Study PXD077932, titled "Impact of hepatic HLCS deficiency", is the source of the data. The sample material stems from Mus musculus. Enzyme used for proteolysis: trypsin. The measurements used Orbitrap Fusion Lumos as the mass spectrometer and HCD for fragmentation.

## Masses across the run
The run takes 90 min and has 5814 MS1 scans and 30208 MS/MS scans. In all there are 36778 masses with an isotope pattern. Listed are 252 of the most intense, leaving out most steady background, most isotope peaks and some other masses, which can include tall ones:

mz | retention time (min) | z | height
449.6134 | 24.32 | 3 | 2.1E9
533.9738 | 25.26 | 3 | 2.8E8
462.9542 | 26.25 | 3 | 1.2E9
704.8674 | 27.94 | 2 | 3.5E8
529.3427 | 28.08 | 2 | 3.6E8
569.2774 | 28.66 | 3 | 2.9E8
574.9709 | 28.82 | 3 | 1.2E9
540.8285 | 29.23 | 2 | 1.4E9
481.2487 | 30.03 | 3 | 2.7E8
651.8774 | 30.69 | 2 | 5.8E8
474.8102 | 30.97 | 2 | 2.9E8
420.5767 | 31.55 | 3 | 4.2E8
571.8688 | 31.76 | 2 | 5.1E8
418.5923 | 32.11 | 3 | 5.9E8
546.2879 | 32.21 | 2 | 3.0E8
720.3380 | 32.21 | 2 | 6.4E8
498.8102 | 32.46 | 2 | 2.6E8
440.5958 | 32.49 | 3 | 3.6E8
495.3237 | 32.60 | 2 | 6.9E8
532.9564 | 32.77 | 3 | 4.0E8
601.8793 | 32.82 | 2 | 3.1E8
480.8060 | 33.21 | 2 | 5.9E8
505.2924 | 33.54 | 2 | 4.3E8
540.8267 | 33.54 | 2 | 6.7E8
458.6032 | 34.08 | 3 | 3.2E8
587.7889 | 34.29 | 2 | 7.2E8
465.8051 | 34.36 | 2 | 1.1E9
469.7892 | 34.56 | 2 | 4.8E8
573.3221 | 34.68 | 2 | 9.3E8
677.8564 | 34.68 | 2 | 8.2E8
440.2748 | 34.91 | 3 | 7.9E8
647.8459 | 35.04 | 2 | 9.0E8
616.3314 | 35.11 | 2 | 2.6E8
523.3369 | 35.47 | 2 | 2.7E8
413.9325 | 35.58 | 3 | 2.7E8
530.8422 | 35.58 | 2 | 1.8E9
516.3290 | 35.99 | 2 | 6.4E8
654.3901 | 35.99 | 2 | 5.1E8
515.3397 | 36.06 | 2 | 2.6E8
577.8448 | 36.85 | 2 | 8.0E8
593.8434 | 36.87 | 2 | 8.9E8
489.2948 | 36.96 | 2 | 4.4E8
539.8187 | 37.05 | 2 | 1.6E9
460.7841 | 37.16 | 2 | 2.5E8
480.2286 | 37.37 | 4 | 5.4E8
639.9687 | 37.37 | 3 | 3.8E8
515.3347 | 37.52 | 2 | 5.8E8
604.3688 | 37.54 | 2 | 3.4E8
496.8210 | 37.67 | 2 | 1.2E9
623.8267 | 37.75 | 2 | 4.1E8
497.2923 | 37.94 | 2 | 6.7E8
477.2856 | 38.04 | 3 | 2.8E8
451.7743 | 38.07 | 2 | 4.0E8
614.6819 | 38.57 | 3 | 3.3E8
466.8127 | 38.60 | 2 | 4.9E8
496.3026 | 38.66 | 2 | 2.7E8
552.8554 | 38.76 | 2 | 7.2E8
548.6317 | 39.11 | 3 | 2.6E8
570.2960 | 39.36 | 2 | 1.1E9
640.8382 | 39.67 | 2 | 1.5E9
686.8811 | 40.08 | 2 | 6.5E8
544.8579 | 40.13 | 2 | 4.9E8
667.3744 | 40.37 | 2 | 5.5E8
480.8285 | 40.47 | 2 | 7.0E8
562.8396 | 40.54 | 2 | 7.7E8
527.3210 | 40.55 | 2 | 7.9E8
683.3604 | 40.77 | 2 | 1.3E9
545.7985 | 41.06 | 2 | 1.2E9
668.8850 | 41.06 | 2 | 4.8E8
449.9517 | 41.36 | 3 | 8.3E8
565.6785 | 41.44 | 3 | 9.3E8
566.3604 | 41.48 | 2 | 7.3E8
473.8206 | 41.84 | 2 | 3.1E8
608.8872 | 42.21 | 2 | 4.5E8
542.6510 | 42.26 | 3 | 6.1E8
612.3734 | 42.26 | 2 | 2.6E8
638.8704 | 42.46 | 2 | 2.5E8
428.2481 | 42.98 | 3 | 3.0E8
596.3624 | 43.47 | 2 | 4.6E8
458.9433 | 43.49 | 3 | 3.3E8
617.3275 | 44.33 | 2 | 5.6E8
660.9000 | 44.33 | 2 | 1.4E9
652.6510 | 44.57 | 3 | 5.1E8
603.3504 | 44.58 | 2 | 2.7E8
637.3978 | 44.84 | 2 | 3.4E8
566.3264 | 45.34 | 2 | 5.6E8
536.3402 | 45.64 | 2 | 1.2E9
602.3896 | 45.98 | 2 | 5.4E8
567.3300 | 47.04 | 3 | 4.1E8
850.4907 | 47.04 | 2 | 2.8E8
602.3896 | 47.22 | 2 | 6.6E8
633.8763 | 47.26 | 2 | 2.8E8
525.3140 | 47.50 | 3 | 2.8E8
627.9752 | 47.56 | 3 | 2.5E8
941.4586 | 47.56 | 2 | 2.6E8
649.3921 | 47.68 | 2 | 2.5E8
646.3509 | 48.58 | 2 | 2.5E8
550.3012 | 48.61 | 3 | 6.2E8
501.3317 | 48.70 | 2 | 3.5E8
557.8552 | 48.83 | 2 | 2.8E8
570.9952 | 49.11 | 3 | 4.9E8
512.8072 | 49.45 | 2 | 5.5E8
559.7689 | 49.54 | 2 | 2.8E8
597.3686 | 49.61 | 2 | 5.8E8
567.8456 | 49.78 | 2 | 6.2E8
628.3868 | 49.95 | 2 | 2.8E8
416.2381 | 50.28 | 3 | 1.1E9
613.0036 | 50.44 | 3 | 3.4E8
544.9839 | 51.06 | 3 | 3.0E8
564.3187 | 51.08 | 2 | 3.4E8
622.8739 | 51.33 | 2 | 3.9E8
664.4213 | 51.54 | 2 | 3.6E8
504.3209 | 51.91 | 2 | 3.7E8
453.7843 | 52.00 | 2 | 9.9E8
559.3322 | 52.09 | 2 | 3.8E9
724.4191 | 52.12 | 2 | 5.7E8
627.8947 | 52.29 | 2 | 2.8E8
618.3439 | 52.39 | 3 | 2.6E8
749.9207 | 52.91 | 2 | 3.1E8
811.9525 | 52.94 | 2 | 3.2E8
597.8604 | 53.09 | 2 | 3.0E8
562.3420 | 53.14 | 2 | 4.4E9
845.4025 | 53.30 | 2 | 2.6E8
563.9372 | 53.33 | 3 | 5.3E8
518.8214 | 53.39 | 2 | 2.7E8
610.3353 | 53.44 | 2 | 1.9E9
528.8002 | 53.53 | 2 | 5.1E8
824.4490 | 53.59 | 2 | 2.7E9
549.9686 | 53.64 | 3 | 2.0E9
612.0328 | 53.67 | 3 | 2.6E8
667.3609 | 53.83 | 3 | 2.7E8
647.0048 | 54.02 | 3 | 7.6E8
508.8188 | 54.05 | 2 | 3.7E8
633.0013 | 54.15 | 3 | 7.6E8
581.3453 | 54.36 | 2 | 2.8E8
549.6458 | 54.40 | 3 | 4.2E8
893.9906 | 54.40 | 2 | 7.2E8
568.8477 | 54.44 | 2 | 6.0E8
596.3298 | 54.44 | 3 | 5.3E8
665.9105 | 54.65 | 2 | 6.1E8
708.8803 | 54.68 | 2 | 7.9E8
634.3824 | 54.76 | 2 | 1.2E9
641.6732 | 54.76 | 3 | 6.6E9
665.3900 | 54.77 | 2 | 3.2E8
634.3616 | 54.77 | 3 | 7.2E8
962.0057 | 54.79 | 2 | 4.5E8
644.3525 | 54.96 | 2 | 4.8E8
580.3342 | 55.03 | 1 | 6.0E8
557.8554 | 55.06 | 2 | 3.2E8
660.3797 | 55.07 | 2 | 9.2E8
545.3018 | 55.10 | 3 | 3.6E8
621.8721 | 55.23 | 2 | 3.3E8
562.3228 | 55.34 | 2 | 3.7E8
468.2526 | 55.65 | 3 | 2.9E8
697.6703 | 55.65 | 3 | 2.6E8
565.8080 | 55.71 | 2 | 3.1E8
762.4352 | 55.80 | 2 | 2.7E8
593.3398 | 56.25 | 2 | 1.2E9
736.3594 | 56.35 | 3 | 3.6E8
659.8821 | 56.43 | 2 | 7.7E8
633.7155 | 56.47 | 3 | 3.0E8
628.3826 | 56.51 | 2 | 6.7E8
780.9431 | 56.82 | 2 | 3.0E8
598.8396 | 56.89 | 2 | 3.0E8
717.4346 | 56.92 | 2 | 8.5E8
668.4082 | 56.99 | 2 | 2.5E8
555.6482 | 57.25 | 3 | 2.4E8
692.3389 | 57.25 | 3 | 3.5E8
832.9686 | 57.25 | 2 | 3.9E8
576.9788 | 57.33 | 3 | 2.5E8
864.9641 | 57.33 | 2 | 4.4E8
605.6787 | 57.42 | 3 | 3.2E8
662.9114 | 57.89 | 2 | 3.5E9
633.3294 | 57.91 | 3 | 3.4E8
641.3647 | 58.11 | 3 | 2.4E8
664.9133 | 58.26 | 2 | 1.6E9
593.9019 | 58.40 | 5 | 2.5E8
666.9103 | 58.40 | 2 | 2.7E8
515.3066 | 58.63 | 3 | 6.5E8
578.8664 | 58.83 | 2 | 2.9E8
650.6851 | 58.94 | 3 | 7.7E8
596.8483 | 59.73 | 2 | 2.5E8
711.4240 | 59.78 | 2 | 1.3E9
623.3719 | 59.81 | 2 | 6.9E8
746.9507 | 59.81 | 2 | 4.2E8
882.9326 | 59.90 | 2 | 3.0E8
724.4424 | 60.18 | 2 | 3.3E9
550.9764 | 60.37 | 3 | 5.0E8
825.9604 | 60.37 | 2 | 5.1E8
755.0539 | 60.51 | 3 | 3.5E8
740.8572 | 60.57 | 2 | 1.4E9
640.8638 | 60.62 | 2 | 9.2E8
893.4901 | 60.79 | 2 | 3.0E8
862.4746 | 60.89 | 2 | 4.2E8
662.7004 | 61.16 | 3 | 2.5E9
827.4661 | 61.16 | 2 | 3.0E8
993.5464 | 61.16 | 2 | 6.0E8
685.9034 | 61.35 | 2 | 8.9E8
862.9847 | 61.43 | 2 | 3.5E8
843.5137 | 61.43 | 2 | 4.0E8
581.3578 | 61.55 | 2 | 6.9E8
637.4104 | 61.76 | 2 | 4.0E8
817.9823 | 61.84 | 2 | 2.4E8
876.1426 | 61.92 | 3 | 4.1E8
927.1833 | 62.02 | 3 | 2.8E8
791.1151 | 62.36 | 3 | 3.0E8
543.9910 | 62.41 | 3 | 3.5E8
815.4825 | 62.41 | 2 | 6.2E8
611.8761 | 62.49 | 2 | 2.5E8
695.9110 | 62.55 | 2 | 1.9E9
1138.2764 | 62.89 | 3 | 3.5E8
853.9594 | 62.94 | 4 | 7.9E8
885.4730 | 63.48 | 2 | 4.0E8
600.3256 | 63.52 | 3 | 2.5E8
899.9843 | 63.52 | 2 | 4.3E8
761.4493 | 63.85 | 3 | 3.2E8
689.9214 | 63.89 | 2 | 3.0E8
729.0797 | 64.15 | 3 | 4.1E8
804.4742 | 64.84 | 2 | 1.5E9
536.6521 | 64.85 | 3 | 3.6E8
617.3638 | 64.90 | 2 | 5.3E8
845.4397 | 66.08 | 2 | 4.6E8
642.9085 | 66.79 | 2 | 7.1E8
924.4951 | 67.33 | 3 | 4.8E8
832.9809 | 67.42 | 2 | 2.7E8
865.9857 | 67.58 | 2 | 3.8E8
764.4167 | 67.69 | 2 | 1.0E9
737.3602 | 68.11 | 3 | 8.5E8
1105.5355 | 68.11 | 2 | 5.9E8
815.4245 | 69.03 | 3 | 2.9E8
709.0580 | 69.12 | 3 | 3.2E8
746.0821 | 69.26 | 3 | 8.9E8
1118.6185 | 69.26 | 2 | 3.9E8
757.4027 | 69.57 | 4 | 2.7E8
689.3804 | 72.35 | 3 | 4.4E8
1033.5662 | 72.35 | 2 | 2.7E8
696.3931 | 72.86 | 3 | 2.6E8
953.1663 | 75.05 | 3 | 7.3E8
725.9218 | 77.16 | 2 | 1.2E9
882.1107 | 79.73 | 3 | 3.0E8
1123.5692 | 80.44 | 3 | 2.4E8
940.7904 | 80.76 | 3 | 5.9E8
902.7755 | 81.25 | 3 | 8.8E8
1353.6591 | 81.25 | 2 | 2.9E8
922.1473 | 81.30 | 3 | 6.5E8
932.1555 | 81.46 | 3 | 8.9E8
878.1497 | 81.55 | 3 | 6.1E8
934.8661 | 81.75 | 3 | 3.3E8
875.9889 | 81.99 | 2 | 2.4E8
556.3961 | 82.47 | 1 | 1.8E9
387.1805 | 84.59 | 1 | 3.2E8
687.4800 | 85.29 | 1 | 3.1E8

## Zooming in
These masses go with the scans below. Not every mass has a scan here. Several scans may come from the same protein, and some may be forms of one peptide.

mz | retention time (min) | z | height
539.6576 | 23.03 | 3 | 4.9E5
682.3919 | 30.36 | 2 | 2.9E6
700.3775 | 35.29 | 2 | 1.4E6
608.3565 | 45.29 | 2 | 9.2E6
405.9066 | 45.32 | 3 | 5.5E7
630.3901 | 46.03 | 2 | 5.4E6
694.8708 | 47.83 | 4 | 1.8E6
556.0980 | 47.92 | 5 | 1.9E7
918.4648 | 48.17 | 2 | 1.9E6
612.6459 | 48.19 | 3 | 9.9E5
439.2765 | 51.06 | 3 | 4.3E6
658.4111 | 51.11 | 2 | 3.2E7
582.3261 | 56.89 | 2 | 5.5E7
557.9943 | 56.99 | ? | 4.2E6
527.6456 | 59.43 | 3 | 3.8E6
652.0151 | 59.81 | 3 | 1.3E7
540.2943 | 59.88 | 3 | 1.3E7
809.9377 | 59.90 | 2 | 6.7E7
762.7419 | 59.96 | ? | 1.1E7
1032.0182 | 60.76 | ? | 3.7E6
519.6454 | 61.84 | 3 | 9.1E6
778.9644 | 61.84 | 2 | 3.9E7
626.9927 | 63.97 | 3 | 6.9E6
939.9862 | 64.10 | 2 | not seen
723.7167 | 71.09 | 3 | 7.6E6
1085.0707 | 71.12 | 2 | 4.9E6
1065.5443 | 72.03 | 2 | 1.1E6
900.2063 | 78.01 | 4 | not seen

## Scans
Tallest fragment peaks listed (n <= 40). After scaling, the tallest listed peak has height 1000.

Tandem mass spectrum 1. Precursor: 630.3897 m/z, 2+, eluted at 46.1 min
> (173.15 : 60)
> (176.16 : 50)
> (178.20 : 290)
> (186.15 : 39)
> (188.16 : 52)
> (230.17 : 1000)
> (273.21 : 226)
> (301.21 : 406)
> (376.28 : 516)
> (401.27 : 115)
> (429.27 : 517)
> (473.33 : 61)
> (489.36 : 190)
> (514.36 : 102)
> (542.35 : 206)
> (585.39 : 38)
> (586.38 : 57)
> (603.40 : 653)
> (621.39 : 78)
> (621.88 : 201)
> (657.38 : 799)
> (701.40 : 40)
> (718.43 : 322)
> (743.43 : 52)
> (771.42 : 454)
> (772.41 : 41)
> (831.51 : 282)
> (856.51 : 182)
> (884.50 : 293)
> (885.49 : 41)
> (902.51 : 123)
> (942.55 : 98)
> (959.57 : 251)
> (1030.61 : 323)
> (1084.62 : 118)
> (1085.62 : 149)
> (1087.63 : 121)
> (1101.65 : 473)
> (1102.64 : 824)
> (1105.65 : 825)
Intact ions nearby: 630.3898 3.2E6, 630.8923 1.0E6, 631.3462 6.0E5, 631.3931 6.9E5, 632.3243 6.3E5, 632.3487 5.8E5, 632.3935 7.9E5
Sequence: [TMT6plex]-AQLDNLK[TMT6plex]
Conf.: almost certain
Peak assignments: 230.17 -> whole tag | 273.21 -> a1 | 301.21 -> b1 | 376.28 -> y1 | 401.27 -> a2 | 429.27 -> b2 | 489.36 -> y2 | 514.36 -> a3 | 542.35 -> b3 | 585.39 -> y3-H2O | 586.38 -> y3-NH3 | 603.40 -> y3 | 621.39 -> prec-H2O^2 | 621.88 -> prec-NH3^2 | 657.38 -> b4 | 701.40 -> y4-NH3 | 718.43 -> y4 | 743.43 -> a5 | 771.42 -> b5 | 831.51 -> y5 | 856.51 -> a6 | 884.50 -> b6 | 942.55 -> y6-NH3 | 959.57 -> y6

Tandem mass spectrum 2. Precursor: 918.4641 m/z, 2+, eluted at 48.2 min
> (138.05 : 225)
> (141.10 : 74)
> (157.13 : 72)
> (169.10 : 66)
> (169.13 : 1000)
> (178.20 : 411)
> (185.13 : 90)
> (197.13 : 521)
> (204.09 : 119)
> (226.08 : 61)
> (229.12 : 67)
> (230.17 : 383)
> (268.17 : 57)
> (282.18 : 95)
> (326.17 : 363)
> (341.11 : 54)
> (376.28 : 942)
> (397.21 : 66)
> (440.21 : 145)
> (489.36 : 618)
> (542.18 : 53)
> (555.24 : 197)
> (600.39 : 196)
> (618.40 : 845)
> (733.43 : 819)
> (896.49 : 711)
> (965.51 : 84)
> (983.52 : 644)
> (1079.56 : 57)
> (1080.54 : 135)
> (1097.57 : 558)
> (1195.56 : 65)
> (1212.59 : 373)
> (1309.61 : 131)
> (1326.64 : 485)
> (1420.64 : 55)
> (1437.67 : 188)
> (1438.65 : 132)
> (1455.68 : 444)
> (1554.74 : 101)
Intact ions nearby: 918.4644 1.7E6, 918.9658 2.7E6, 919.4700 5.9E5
Sequence: IAPVENDNSYDELK[TMT6plex]
Conf.: almost certain
Peak assignments: 141.10 -> int AP-CO | 157.13 -> a2 | 169.10 -> int AP | 169.13 -> int PV-CO | 185.13 -> b2 | 197.13 -> int PV | 229.12 -> int VE | 230.17 -> whole tag | 268.17 -> int APV | 282.18 -> b3 | 326.17 -> int PVE | 376.28 -> y1 | 397.21 -> int APVE | 440.21 -> int PVEN | 489.36 -> y2 | 555.24 -> int PVEND | 600.39 -> y3-H2O | 618.40 -> y3 | 733.43 -> y4 | 896.49 -> y5 | 965.51 -> y6-H2O | 983.52 -> y6 | 1079.56 -> y7-H2O | 1080.54 -> y7-NH3 | 1097.57 -> y7 | 1195.56 -> y8-NH3 | 1212.59 -> y8 | 1309.61 -> y9-NH3 | 1326.64 -> y9 | 1437.67 -> y10-H2O | 1438.65 -> y10-NH3 | 1455.68 -> y10 | 1554.74 -> y11

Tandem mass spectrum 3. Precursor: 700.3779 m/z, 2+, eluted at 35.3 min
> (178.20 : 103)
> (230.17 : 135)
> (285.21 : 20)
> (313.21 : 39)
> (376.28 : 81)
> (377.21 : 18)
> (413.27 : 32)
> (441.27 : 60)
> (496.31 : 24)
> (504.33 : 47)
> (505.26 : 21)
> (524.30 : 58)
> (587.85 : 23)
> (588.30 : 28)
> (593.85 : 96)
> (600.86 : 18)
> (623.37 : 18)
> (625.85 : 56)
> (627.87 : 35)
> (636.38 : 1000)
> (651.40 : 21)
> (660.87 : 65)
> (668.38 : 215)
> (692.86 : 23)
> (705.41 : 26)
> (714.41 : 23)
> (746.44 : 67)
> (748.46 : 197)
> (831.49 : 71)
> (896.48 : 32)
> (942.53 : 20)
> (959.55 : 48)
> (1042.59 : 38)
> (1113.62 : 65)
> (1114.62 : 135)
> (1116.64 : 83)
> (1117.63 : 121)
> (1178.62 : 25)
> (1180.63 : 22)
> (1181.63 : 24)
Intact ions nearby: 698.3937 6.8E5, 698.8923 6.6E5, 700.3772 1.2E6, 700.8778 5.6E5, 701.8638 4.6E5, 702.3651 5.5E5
Sequence: [TMT6plex]-M[Oxidation]QM[Oxidation]PFQK[TMT6plex]
Conf.: highly likely
Peak assignments: 230.17 -> whole tag | 376.28 -> y1 | 377.21 -> b1 | 441.27 -> b2-CH4SO | 504.33 -> y2 | 505.26 -> b2 | 588.30 -> b3-CH4SO | 651.40 -> y3 | 668.38 -> prec-CH4SO^2 | 748.46 -> y4 | 831.49 -> y5-CH4SO | 959.55 -> y6-CH4SO

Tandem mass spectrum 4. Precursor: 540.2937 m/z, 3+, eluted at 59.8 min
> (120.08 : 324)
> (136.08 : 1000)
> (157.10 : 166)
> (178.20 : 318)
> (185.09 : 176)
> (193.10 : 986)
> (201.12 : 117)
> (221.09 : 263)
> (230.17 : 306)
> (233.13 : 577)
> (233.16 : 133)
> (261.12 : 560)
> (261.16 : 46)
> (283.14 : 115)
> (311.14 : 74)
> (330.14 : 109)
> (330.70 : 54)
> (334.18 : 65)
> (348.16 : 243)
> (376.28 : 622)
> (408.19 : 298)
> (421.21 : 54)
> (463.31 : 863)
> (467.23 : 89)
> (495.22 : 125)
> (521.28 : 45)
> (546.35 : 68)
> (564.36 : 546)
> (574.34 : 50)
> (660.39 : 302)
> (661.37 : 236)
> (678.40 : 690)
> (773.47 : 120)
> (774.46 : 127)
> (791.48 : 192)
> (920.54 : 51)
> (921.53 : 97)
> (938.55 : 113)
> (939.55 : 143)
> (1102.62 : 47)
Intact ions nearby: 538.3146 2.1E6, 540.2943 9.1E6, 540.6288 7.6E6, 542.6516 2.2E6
Sequence: GYISPYFINTSK[TMT6plex]
Conf.: almost certain
Peak assignments: 120.08 -> immonium F | 136.08 -> immonium Y | 157.10 -> int SP-CO | 185.09 -> int SP | 193.10 -> a2 | 201.12 -> int IS | 221.09 -> b2 | 230.17 -> whole tag | 233.13 -> int PY-CO | 233.16 -> int FI-CO | 261.12 -> int PY | 261.16 -> int FI | 283.14 -> int YF-CO | 311.14 -> int YF | 330.14 -> int SPY-H2O | 330.70 -> y4-H2O^2 | 334.18 -> b3 | 348.16 -> int SPY | 376.28 -> y1 | 408.19 -> int PYF | 421.21 -> b4 | 463.31 -> y2 | 495.22 -> int SPYF | 521.28 -> int PYFI | 546.35 -> y3-H2O | 564.36 -> y3 | 660.39 -> y4-H2O | 661.37 -> y4-NH3 | 678.40 -> y4 | 773.47 -> y5-H2O | 791.48 -> y5 | 920.54 -> y6-H2O | 921.53 -> y6-NH3 | 938.55 -> y6

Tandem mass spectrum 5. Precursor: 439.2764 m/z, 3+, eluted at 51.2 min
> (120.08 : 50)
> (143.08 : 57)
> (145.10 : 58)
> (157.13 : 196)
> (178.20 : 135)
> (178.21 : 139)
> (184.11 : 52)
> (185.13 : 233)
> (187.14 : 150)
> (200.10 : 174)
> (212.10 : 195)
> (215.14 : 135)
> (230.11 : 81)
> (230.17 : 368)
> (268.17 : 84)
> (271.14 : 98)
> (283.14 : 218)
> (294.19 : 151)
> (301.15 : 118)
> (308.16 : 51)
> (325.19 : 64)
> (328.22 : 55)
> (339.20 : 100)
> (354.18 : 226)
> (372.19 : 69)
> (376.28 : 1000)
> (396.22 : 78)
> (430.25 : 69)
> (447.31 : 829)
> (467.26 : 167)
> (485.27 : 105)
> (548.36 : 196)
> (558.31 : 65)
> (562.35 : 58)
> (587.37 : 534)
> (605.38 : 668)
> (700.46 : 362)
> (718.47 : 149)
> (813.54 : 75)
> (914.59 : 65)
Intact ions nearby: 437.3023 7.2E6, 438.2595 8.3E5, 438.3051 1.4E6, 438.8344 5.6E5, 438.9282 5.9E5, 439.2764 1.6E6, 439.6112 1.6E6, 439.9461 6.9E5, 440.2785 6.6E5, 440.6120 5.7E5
Sequence: IAAQTLLGTAK[TMT6plex]
Conf.: almost certain
Peak assignments: 143.08 -> int AA | 157.13 -> a2 | 185.13 -> b2 | 187.14 -> int TL-CO | 200.10 -> int AQ | 212.10 -> int QT-H2O | 215.14 -> int TL | 230.11 -> int QT | 230.17 -> whole tag | 271.14 -> int AAQ | 283.14 -> int AQT-H2O | 294.19 -> y4-H2O^2 | 301.15 -> int AQT | 328.22 -> int TLL | 372.19 -> int AAQT | 376.28 -> y1 | 447.31 -> y2 | 467.26 -> b5-H2O | 485.27 -> b5 | 548.36 -> y3 | 587.37 -> y4-H2O | 605.38 -> y4 | 700.46 -> y5-H2O | 718.47 -> y5 | 813.54 -> y6-H2O | 914.59 -> y7-H2O

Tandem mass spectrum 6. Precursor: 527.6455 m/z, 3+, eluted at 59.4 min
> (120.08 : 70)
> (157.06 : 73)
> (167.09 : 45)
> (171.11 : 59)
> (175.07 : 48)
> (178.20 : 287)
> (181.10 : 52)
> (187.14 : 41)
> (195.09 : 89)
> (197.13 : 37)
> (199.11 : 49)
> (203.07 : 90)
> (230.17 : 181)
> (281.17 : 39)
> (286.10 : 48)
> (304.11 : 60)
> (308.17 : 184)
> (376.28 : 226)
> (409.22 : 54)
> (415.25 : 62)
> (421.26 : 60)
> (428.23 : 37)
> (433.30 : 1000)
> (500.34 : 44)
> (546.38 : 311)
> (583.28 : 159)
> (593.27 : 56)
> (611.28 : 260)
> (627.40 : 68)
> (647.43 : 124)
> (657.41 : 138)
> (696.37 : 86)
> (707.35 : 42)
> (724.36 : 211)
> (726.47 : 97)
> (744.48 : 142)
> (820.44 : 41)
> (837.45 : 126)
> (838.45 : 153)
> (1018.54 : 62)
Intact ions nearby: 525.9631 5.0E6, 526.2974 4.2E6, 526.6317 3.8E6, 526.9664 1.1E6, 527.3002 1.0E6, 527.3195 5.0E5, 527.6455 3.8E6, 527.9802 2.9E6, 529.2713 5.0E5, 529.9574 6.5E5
Sequence: SDTLGHILPTLGK[TMT6plex]
Conf.: almost certain
Peak assignments: 167.09 -> int GH-CO | 171.11 -> int LG | 175.07 -> a2 | 181.10 -> int PT-H2O | 195.09 -> int GH | 199.11 -> int PT | 203.07 -> b2 | 230.17 -> whole tag | 286.10 -> b3-H2O | 304.11 -> b3 | 308.17 -> int LGH | 376.28 -> y1 | 409.22 -> int TLGH | 421.26 -> int LGHI | 433.30 -> y2 | 546.38 -> y3 | 583.28 -> a6 | 593.27 -> b6-H2O | 611.28 -> b6 | 647.43 -> y4 | 696.37 -> a7 | 724.36 -> b7 | 726.47 -> y5-H2O | 744.48 -> y5 | 837.45 -> b8

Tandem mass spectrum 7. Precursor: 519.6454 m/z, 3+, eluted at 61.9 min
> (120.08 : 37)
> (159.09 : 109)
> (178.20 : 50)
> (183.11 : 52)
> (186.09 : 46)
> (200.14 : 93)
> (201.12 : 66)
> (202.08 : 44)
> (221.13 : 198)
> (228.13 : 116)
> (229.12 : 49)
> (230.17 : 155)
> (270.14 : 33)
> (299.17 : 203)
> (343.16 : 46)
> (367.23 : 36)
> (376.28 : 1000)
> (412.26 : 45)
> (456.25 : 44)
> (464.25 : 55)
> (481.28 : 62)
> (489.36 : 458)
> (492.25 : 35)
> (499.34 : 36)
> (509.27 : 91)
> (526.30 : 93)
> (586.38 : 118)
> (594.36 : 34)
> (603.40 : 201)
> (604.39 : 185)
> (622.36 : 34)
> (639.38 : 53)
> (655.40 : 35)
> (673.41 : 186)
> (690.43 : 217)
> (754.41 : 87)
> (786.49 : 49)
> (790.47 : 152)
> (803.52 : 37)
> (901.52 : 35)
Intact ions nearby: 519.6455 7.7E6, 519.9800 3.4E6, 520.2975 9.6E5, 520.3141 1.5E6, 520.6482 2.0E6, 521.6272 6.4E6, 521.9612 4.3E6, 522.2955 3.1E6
Sequence: LGQLNIDISNIK[TMT6plex]
Conf.: almost certain
Peak assignments: 183.11 -> int IS-H2O | 186.09 -> int GQ | 200.14 -> int LN-CO | 201.12 -> int IS | 202.08 -> int SN | 228.13 -> int LN | 229.12 -> int ID | 230.17 -> whole tag | 299.17 -> b3 | 343.16 -> int NID | 376.28 -> y1 | 412.26 -> b4 | 456.25 -> int LNID | 489.36 -> y2 | 509.27 -> b5-NH3 | 526.30 -> b5 | 586.38 -> y3-NH3 | 603.40 -> y3 | 622.36 -> b6-NH3 | 639.38 -> b6 | 673.41 -> y4-NH3 | 690.43 -> y4 | 754.41 -> b7 | 786.49 -> y5-NH3 | 803.52 -> y5 | 901.52 -> y6-NH3

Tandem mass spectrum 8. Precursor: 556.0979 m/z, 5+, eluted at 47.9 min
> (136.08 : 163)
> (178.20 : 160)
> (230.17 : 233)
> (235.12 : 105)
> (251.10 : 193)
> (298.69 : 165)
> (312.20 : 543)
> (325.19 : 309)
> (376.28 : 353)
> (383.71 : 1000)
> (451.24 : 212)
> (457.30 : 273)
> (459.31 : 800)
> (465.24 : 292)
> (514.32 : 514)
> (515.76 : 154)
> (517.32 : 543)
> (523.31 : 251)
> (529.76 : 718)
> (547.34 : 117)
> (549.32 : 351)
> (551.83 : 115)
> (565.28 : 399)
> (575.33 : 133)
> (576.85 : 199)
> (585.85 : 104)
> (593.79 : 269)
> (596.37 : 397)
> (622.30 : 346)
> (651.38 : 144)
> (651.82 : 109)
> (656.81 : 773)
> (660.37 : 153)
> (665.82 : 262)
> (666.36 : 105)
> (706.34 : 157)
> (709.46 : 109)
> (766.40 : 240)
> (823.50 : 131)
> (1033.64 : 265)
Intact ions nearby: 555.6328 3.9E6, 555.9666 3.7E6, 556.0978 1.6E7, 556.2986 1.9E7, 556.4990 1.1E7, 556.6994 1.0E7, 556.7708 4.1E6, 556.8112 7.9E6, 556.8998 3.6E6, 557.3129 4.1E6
Sequence: [TMT6plex]-VQGHDYEAGGSVIHPLNLHM[Oxidation]K[TMT6plex]
Conf.: almost certain
Peak assignments: 136.08 -> immonium Y | 230.17 -> whole tag | 235.12 -> int HP | 325.19 -> int PLN | 376.28 -> y1 | 383.71 -> b5^2 | 457.30 -> b2 | 459.31 -> y2-CH4SO | 465.24 -> b6^2 | 514.32 -> b3 | 517.32 -> y7-CH4SO^2 | 523.31 -> y2 | 529.76 -> b7^2 | 549.32 -> y7^2 | 565.28 -> b8^2 | 575.33 -> int PLNLH | 593.79 -> b9^2 | 596.37 -> y3-CH4SO | 622.30 -> b10^2 | 651.38 -> b4 | 656.81 -> b11-H2O^2 | 660.37 -> y3 | 665.82 -> b11^2 | 706.34 -> b12-H2O^2 | 709.46 -> y4-CH4SO | 766.40 -> b5 | 823.50 -> y5-CH4SO | 1033.64 -> y7-CH4SO

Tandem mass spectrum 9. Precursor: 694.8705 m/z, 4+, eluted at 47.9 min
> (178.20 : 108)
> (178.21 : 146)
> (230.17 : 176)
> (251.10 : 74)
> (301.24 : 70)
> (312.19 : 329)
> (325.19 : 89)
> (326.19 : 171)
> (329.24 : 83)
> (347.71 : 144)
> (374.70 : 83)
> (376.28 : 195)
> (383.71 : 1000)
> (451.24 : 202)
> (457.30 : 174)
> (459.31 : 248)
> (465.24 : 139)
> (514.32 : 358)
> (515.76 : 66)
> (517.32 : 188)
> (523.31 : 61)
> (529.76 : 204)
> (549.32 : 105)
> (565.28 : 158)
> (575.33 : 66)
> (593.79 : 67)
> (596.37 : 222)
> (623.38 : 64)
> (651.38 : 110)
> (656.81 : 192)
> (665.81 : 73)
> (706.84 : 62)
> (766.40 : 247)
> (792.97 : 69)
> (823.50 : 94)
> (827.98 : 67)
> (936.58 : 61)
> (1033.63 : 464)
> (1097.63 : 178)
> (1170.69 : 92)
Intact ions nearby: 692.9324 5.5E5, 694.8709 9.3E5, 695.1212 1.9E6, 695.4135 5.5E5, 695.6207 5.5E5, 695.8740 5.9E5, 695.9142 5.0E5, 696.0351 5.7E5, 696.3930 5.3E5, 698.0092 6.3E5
Same neutral mass as scan 8, in a different charge state and at about the same time. Shared peaks include scan 8's b6^2, b7^2, b8^2, b9^2, b11^2, y1, y2 and y7^2.
Sequence: [TMT6plex]-VQGHDYEAGGSVIHPLNLHM[Oxidation]K[TMT6plex]
Conf.: almost certain
Peak assignments: 230.17 -> whole tag | 301.24 -> a1 | 325.19 -> int PLN | 326.19 -> b4^2 | 329.24 -> b1 | 374.70 -> b5-H2O^2 | 376.28 -> y1 | 383.71 -> b5^2 | 457.30 -> b2 | 459.31 -> y2-CH4SO | 465.24 -> b6^2 | 514.32 -> b3 | 517.32 -> y7-CH4SO^2 | 523.31 -> y2 | 529.76 -> b7^2 | 549.32 -> y7^2 | 565.28 -> b8^2 | 575.33 -> int PLNLH | 593.79 -> b9^2 | 596.37 -> y3-CH4SO | 623.38 -> a4 | 651.38 -> b4 | 656.81 -> b11-H2O^2 | 665.81 -> b11^2 | 766.40 -> b5 | 823.50 -> y5-CH4SO | 936.58 -> y6-CH4SO | 1033.63 -> y7-CH4SO | 1097.63 -> y7 | 1170.69 -> y8-CH4SO

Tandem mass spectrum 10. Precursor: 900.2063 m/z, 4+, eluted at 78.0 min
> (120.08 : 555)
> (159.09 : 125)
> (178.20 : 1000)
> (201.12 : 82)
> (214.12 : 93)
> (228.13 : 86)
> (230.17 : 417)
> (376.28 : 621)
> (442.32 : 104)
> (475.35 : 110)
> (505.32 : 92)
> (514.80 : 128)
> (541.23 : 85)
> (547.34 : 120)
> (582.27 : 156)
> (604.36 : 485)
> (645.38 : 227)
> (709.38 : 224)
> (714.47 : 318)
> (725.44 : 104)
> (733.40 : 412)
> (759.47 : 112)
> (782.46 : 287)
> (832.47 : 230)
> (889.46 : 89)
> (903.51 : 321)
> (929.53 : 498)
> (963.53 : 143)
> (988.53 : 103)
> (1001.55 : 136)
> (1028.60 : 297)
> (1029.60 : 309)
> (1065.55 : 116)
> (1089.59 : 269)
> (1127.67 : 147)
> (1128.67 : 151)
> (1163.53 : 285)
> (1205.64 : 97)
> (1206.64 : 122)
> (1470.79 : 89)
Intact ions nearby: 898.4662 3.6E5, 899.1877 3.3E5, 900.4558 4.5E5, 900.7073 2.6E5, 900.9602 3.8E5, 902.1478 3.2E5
Sequence: VNYGQSTDINAFVGAVSLTAADSNLWAVEGGNK[TMT6plex]
Conf.: highly likely
Peak assignments: 120.08 -> immonium F | 159.09 -> immonium W | 214.12 -> b2 | 228.13 -> int VGA | 230.17 -> whole tag | 376.28 -> y1 | 547.34 -> y3 | 604.36 -> y4 | 733.40 -> y5 | 832.47 -> y6 | 903.51 -> y7 | 1089.59 -> y8 | 1163.53 -> b11

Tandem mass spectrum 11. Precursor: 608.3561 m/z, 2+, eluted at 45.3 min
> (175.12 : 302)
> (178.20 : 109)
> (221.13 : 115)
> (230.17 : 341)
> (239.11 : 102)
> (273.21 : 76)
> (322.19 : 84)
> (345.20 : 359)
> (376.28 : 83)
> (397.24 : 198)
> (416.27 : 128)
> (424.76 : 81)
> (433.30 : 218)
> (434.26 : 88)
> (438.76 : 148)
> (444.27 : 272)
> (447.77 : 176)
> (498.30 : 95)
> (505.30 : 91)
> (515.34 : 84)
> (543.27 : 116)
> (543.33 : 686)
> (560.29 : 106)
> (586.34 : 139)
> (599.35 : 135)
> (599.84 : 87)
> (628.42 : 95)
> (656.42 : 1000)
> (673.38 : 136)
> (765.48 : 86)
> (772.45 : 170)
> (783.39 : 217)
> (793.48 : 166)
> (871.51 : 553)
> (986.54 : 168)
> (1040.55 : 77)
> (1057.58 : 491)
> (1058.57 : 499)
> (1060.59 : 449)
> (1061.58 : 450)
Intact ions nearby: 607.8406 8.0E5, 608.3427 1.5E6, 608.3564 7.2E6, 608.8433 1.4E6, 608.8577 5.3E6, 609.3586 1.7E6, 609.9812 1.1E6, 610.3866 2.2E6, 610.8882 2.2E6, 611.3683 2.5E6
Sequence: [TMT6plex]-DVVLHTFR
Conf.: almost certain
Peak assignments: 175.12 -> y1 | 230.17 -> whole tag | 239.11 -> int HT | 322.19 -> y2 | 345.20 -> b1 | 397.24 -> b5^2 | 416.27 -> a2 | 438.76 -> b6-H2O^2 | 444.27 -> b2 | 447.77 -> b6^2 | 515.34 -> a3 | 543.27 -> y4-NH3 | 543.33 -> b3 | 560.29 -> y4 | 599.35 -> prec-H2O^2 | 599.84 -> prec-NH3^2 | 628.42 -> a4 | 656.42 -> b4 | 673.38 -> y5 | 765.48 -> a5 | 772.45 -> y6 | 793.48 -> b5 | 871.51 -> y7

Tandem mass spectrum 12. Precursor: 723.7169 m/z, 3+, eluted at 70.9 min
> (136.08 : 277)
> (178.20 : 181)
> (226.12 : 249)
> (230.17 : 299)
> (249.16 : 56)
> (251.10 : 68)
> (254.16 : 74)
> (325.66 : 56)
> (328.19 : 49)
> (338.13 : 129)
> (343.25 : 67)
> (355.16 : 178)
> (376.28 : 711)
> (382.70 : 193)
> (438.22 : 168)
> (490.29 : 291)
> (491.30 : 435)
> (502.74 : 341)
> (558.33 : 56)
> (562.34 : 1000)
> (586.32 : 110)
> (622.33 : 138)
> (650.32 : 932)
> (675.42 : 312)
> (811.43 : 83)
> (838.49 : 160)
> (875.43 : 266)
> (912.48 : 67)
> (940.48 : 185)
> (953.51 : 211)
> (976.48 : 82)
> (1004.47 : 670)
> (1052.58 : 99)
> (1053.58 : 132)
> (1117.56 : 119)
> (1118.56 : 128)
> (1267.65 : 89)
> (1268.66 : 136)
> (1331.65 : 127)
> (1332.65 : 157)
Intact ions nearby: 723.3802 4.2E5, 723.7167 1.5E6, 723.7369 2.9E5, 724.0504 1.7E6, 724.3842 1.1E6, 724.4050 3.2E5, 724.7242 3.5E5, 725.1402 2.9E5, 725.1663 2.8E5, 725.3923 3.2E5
Sequence: [TMT6plex]-LM[Oxidation]C[Carbamidomethyl]PQEIVDYIADK[TMT6plex]
Conf.: almost certain
Peak assignments: 136.08 -> immonium Y | 226.12 -> int PQ | 230.17 -> whole tag | 328.19 -> int IVD | 343.25 -> b1 | 355.16 -> int PQE | 376.28 -> y1 | 490.29 -> b2 | 491.30 -> y2 | 562.34 -> y3 | 586.32 -> b3-CH4SO | 622.33 -> a3 | 650.32 -> b3 | 675.42 -> y4 | 811.43 -> b5-CH4SO | 838.49 -> y5 | 875.43 -> b5 | 940.48 -> b6-CH4SO | 953.51 -> y6 | 976.48 -> a6 | 1004.47 -> b6 | 1052.58 -> y7 | 1117.56 -> b7 | 1118.56 -> b7 isotope | 1267.65 -> b9-CH4SO | 1268.66 -> b9-CH4SO isotope | 1331.65 -> b9 | 1332.65 -> b9 isotope

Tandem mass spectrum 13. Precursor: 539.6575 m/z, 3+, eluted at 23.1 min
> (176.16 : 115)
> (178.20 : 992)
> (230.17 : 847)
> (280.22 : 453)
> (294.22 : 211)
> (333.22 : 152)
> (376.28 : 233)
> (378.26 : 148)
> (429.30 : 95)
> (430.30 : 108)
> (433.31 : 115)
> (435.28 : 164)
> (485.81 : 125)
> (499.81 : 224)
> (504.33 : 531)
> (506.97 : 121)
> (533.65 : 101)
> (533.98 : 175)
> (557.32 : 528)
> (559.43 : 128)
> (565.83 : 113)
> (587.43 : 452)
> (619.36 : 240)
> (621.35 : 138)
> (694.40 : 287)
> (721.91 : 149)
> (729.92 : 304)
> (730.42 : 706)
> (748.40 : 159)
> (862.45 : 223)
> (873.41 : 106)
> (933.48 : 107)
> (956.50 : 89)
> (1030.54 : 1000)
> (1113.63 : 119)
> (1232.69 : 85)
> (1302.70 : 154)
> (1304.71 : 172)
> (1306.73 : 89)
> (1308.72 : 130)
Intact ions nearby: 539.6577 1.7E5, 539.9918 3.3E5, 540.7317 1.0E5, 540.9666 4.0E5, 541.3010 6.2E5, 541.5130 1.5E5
Sequence: [TMT6plex]-K[TMT6plex]PANEDQK[TMT6plex]
Conf.: almost certain
Peak assignments: 230.17 -> whole tag | 294.22 -> b1^2 | 376.28 -> y1 | 378.26 -> b3^2 | 435.28 -> b4^2 | 499.81 -> b5^2 | 504.33 -> y2 | 533.65 -> prec-H2O^3 | 533.98 -> prec-NH3^3 | 557.32 -> b6^2 | 559.43 -> a1 | 587.43 -> b1 | 619.36 -> y3 | 621.35 -> b7^2 | 748.40 -> y4 | 862.45 -> y5 | 933.48 -> y6 | 1030.54 -> y7 | 1113.63 -> b6

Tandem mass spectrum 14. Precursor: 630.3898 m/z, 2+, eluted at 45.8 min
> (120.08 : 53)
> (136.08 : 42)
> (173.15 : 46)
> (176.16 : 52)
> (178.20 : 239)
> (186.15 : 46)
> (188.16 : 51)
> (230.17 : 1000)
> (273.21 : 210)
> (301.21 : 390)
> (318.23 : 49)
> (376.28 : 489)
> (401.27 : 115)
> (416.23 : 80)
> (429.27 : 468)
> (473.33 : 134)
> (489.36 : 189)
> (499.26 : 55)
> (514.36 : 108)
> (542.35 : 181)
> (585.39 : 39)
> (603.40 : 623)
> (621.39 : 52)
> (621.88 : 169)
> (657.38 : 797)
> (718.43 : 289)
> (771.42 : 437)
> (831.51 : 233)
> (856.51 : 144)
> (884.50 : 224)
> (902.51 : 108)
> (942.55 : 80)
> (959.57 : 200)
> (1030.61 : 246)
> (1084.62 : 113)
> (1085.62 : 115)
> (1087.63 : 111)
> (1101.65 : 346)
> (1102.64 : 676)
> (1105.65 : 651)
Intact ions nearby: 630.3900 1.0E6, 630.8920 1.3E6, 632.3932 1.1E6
The same precursor as scan 1 and at about the same time. Shared peaks include that scan's b5, b6, y1, y2, y3, y4, y5 and y6.
Sequence: [TMT6plex]-AQLDNLK[TMT6plex]
Conf.: almost certain
Peak assignments: 230.17 -> whole tag | 273.21 -> a1 | 301.21 -> b1 | 376.28 -> y1 | 401.27 -> a2 | 429.27 -> b2 | 489.36 -> y2 | 514.36 -> a3 | 542.35 -> b3 | 585.39 -> y3-H2O | 603.40 -> y3 | 621.39 -> prec-H2O^2 | 621.88 -> prec-NH3^2 | 657.38 -> b4 | 718.43 -> y4 | 771.42 -> b5 | 831.51 -> y5 | 856.51 -> a6 | 884.50 -> b6 | 942.55 -> y6-NH3 | 959.57 -> y6

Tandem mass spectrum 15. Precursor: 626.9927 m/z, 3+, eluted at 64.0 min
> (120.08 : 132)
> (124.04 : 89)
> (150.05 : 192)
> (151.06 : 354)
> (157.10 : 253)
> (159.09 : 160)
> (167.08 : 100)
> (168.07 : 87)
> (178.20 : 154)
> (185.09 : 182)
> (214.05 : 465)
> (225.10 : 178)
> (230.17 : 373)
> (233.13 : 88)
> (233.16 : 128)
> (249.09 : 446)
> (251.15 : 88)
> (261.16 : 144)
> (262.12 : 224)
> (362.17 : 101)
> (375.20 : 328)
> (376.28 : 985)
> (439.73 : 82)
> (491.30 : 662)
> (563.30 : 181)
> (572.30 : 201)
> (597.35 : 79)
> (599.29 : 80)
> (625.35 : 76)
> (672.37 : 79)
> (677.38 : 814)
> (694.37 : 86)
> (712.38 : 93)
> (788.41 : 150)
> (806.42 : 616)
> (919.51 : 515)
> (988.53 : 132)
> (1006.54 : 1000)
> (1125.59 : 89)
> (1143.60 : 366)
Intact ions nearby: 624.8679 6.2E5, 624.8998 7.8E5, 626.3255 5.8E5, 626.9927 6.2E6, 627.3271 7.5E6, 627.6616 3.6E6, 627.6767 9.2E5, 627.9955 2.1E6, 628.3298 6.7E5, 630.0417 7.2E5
Sequence: TM[Oxidation]LFNIHSLEWDK[TMT6plex]
Conf.: almost certain
Peak assignments: 120.08 -> immonium F | 159.09 -> immonium W | 185.09 -> b2-CH4SO | 225.10 -> int HS | 230.17 -> whole tag | 233.16 -> int LF-CO | 249.09 -> b2 | 251.15 -> int IH | 261.16 -> int LF | 262.12 -> int FN | 362.17 -> b3 | 375.20 -> int LFN | 376.28 -> y1 | 491.30 -> y2 | 563.30 -> y7-H2O^2 | 572.30 -> y7^2 | 672.37 -> b6-CH4SO | 677.38 -> y3 | 788.41 -> y4-H2O | 806.42 -> y4 | 919.51 -> y5 | 988.53 -> y6-H2O | 1006.54 -> y6 | 1125.59 -> y7-H2O | 1143.60 -> y7

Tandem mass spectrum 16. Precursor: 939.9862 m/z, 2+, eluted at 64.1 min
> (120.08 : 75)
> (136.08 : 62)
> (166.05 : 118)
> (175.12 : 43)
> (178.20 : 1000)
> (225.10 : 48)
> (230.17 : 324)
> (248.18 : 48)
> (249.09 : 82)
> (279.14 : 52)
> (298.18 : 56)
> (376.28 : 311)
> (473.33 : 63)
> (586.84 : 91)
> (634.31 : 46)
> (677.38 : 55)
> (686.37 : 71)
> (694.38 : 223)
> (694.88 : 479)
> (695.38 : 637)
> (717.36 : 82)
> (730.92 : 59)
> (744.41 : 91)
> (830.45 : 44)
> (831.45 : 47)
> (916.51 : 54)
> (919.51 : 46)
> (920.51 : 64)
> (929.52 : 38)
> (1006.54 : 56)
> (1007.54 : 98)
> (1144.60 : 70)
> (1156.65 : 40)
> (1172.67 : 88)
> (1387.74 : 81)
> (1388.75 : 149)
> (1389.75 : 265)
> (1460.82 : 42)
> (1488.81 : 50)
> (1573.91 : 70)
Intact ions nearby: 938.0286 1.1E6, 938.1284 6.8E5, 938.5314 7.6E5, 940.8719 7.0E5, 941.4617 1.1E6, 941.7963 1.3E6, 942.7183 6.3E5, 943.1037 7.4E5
Same neutral mass as scan 15, in a different charge state and at about the same time. The peaks in common include that scan's b2, y1, y3, y5 and y6.
Sequence: TM[Oxidation]LFNIHSLEWDK[TMT6plex]
Conf.: more likely than not
Peak assignments: 120.08 -> immonium F | 230.17 -> whole tag | 249.09 -> b2 | 298.18 -> b3-CH4SO | 376.28 -> y1 | 677.38 -> y3 | 919.51 -> y5 | 1006.54 -> y6

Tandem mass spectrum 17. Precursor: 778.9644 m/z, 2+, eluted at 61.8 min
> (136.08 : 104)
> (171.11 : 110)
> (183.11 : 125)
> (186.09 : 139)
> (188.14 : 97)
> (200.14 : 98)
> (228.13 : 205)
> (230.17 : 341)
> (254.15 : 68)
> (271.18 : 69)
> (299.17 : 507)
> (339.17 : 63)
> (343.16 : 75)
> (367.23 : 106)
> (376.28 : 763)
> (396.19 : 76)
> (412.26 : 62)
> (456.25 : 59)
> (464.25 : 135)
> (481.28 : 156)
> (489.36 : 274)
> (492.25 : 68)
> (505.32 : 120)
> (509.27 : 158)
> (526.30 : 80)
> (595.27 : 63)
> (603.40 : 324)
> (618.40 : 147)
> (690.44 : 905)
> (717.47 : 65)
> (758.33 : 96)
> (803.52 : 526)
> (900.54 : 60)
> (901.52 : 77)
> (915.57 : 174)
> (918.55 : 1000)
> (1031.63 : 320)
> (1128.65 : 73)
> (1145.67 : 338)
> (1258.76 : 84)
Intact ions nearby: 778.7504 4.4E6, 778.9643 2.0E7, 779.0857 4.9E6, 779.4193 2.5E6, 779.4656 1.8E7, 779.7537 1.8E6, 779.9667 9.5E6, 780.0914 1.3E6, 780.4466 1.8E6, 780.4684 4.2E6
The same neutral mass as scan 7, at another charge and at about the same time. The peaks in common include scan 7's b3, b4, b5, y1, y2, y3, y4 and y5.
Sequence: LGQLNIDISNIK[TMT6plex]
Conf.: almost certain
Peak assignments: 171.11 -> b2 | 186.09 -> int GQ | 200.14 -> int LN-CO | 228.13 -> int LN | 230.17 -> whole tag | 271.18 -> a3 | 299.17 -> b3 | 343.16 -> int NID | 376.28 -> y1 | 412.26 -> b4 | 456.25 -> int LNID | 489.36 -> y2 | 509.27 -> b5-NH3 | 526.30 -> b5 | 603.40 -> y3 | 690.44 -> y4 | 803.52 -> y5 | 900.54 -> y6-H2O | 901.52 -> y6-NH3 | 918.55 -> y6 | 1031.63 -> y7 | 1128.65 -> y8-NH3 | 1145.67 -> y8 | 1258.76 -> y9

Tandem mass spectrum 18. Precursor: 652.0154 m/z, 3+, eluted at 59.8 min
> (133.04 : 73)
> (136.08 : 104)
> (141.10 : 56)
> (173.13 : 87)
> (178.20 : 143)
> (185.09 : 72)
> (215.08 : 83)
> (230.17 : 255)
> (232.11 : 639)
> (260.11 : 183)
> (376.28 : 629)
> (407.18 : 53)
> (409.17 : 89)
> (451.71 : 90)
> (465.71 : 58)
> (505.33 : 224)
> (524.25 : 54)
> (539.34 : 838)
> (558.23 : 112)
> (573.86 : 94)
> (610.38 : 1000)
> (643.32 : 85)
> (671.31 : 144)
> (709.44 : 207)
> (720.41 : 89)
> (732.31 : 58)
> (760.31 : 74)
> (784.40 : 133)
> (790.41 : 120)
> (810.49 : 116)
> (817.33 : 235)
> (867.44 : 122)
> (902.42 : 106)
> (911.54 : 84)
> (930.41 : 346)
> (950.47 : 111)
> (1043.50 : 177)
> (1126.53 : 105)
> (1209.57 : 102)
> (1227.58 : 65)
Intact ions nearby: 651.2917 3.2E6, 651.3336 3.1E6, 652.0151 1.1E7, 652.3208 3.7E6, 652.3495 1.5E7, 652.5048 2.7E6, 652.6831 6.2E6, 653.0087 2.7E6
Sequence: C[Carbamidomethyl]VFSEHGLLTTVAYK[TMT6plex]
Conf.: almost certain
Peak assignments: 133.04 -> a1 | 136.08 -> immonium Y | 230.17 -> whole tag | 232.11 -> a2 | 260.11 -> b2 | 376.28 -> y1 | 407.18 -> b3 | 409.17 -> b7^2 | 465.71 -> b8^2 | 539.34 -> y2 | 610.38 -> y3 | 709.44 -> y4 | 732.31 -> a6 | 760.31 -> b6 | 810.49 -> y5 | 817.33 -> b7 | 902.42 -> a8 | 911.54 -> y6 | 930.41 -> b8 | 1043.50 -> b9 | 1126.53 -> b10-H2O | 1227.58 -> b11-H2O

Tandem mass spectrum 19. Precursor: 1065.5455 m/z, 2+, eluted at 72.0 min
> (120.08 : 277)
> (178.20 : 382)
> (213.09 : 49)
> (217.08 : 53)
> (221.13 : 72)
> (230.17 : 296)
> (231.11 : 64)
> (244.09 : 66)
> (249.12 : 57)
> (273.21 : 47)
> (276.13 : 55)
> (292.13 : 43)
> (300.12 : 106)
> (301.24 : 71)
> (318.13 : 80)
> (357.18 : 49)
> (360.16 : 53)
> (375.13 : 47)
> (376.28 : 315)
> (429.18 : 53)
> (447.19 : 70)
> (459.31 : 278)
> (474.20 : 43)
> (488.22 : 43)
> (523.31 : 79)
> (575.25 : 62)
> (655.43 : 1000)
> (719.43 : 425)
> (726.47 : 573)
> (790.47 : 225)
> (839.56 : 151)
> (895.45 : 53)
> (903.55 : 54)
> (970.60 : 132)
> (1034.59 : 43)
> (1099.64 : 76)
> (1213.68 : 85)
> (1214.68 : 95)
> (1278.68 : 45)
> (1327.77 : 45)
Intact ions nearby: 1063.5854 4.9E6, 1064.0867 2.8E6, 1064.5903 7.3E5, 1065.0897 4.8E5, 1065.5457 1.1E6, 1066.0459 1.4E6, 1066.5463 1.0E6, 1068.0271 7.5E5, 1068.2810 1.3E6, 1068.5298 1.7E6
Sequence: AGFSETFLNEMIAPVM[Oxidation]K[TMT6plex]
Conf.: highly likely
Peak assignments: 120.08 -> immonium F | 230.17 -> whole tag | 276.13 -> b3 | 292.13 -> int GFS | 300.12 -> int SET-H2O | 318.13 -> int SET | 357.18 -> int LNE | 375.13 -> int NEM | 376.28 -> y1 | 459.31 -> y2-CH4SO | 474.20 -> b5-H2O | 488.22 -> int LNEM | 523.31 -> y2 | 575.25 -> b6-H2O | 655.43 -> y4-CH4SO | 719.43 -> y4 | 726.47 -> y5-CH4SO | 790.47 -> y5 | 839.56 -> y6-CH4SO | 903.55 -> y6 | 970.60 -> y7-CH4SO | 1034.59 -> y7 | 1099.64 -> y8-CH4SO | 1213.68 -> y9-CH4SO | 1214.68 -> y9-CH4SO isotope

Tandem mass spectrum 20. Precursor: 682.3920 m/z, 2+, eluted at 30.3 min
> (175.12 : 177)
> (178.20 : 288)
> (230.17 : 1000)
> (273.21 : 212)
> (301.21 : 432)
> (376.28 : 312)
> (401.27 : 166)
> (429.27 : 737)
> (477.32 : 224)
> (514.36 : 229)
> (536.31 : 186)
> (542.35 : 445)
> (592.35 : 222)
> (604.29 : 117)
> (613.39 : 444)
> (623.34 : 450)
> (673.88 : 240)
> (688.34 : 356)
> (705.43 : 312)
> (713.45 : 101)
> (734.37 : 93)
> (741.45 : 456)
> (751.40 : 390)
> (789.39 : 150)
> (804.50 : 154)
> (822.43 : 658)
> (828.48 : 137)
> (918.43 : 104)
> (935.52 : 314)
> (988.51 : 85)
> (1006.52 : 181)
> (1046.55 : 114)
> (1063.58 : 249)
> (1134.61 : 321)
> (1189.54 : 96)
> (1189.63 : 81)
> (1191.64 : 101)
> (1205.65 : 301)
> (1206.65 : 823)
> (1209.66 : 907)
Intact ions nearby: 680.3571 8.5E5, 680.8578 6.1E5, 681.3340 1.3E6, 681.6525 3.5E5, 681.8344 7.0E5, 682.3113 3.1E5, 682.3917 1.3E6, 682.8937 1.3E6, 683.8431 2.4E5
Sequence: [TMT6plex]-AQLAQSC[Carbamidomethyl]K[TMT6plex]
Conf.: almost certain
Peak assignments: 230.17 -> whole tag | 273.21 -> a1 | 301.21 -> b1 | 376.28 -> y1 | 401.27 -> a2 | 429.27 -> b2 | 514.36 -> a3 | 536.31 -> y2 | 542.35 -> b3 | 613.39 -> b4 | 623.34 -> y3 | 673.88 -> prec-NH3^2 | 713.45 -> a5 | 734.37 -> y4-NH3 | 741.45 -> b5 | 751.40 -> y4 | 822.43 -> y5 | 828.48 -> b6 | 935.52 -> y6 | 988.51 -> b7 | 1046.55 -> y7-NH3 | 1063.58 -> y7

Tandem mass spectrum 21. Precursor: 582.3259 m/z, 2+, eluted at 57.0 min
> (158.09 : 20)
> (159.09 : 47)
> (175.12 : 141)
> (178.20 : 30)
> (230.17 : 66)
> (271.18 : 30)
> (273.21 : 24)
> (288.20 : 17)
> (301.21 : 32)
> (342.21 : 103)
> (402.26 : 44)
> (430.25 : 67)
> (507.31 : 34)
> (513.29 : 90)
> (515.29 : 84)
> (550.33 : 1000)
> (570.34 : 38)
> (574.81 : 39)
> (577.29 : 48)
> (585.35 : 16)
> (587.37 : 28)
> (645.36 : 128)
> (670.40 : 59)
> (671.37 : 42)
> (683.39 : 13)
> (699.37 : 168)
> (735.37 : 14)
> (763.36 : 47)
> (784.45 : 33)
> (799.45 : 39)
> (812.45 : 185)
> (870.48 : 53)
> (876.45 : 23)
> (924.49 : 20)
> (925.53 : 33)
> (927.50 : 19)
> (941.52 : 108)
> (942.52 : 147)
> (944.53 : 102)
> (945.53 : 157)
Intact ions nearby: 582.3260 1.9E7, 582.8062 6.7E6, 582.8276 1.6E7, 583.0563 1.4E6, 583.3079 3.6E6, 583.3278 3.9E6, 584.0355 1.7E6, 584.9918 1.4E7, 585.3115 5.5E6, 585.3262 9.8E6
Sequence: [TMT6plex]-AEM[Oxidation]WLIR
Conf.: almost certain
Peak assignments: 158.09 -> y1-NH3 | 159.09 -> immonium W | 175.12 -> y1 | 230.17 -> whole tag | 271.18 -> y2-NH3 | 273.21 -> a1 | 288.20 -> y2 | 301.21 -> b1 | 402.26 -> a2 | 430.25 -> b2 | 513.29 -> b3-CH4SO | 550.33 -> prec-CH4SO^2 | 570.34 -> y4-NH3 | 577.29 -> b3 | 587.37 -> y4 | 670.40 -> y5-CH4SO | 699.37 -> b4-CH4SO | 735.37 -> a4 | 763.36 -> b4 | 799.45 -> y6-CH4SO | 812.45 -> b5-CH4SO | 876.45 -> b5 | 925.53 -> b6-CH4SO

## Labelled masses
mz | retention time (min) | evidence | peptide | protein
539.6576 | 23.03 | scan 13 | [TMT6plex]-K[TMT6plex]PANEDQK[TMT6plex] | Hspd1
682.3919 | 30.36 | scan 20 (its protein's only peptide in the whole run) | [TMT6plex]-AQLAQSC[Carbamidomethyl]K[TMT6plex] | Nags (rests on one peptide)
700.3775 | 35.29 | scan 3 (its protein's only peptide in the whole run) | [TMT6plex]-M[Oxidation]QM[Oxidation]PFQK[TMT6plex] | Lgals9 (rests on one peptide)
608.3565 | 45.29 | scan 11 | [TMT6plex]-DVVLHTFR | Hdhd3
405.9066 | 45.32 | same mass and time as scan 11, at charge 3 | [TMT6plex]-DVVLHTFR | Hdhd3
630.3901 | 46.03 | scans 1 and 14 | [TMT6plex]-AQLDNLK[TMT6plex] | Lpin1
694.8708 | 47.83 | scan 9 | [TMT6plex]-VQGHDYEAGGSVIHPLNLHM[Oxidation]K[TMT6plex] | Pcyox1
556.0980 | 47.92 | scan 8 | [TMT6plex]-VQGHDYEAGGSVIHPLNLHM[Oxidation]K[TMT6plex] | Pcyox1
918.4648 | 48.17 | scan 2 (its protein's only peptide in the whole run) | IAPVENDNSYDELK[TMT6plex] | Psme4 (rests on one peptide)
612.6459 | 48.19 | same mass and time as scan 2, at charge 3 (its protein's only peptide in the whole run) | IAPVENDNSYDELK[TMT6plex] | Psme4 (rests on one peptide)
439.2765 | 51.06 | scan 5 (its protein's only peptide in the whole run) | IAAQTLLGTAK[TMT6plex] | Pycr3 (rests on one peptide)
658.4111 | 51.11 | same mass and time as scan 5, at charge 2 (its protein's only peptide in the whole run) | IAAQTLLGTAK[TMT6plex] | Pycr3 (rests on one peptide)
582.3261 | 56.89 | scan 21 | [TMT6plex]-AEM[Oxidation]WLIR | Ugt2b17
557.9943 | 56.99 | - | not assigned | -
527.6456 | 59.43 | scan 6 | SDTLGHILPTLGK[TMT6plex] | Lpin1
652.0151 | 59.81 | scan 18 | C[Carbamidomethyl]VFSEHGLLTTVAYK[TMT6plex] | Gk
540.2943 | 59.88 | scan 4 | GYISPYFINTSK[TMT6plex] | Hspd1
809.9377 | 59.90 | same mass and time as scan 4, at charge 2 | GYISPYFINTSK[TMT6plex] | Hspd1
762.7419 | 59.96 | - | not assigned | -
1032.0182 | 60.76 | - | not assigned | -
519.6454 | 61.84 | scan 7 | LGQLNIDISNIK[TMT6plex] | Gk
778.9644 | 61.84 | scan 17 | LGQLNIDISNIK[TMT6plex] | Gk
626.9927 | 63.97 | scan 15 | TM[Oxidation]LFNIHSLEWDK[TMT6plex] | Gk (or a close relative)
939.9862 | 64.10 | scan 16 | TM[Oxidation]LFNIHSLEWDK[TMT6plex] (uncertain) | Gk (or a close relative), if the peptide is right
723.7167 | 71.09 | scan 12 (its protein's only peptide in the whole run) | [TMT6plex]-LM[Oxidation]C[Carbamidomethyl]PQEIVDYIADK[TMT6plex] | Ndufab1 (rests on one peptide)
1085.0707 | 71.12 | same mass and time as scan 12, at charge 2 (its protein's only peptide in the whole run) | [TMT6plex]-LM[Oxidation]C[Carbamidomethyl]PQEIVDYIADK[TMT6plex] | Ndufab1 (rests on one peptide)
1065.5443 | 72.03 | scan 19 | AGFSETFLNEMIAPVM[Oxidation]K[TMT6plex] | Pcyox1
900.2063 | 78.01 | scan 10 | VNYGQSTDINAFVGAVSLTAADSNLWAVEGGNK[TMT6plex] | Pcyox1

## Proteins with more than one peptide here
- Scans 1, 6 and 14: 2 peptides of Phosphatidate phosphatase LPIN1 (Lpin1, Q91ZP3). These scans cover residues 162-168 and 720-732 of its 924 residues.
- Scans 4 and 13: 2 peptides of 60 kDa heat shock protein, mitochondrial (Hspd1, P63038). These scans cover residues 222-233 and 455-462 of its 573 residues.
- Scans 7, 15, 17 and 18: 3 peptides of Glycerol kinase (Gk, Q64516). These scans cover residues 75-86, 205-217 and 299-313 of its 559 residues. 1 of the peptides could also come from a close relative. Scan 16 may belong here too.
- Scans 8, 9, 10 and 19: 3 peptides of Prenylcysteine oxidase 1 (Pcyox1, Q9CQF9). These scans cover residues 80-100 and 206-255 of its 505 residues.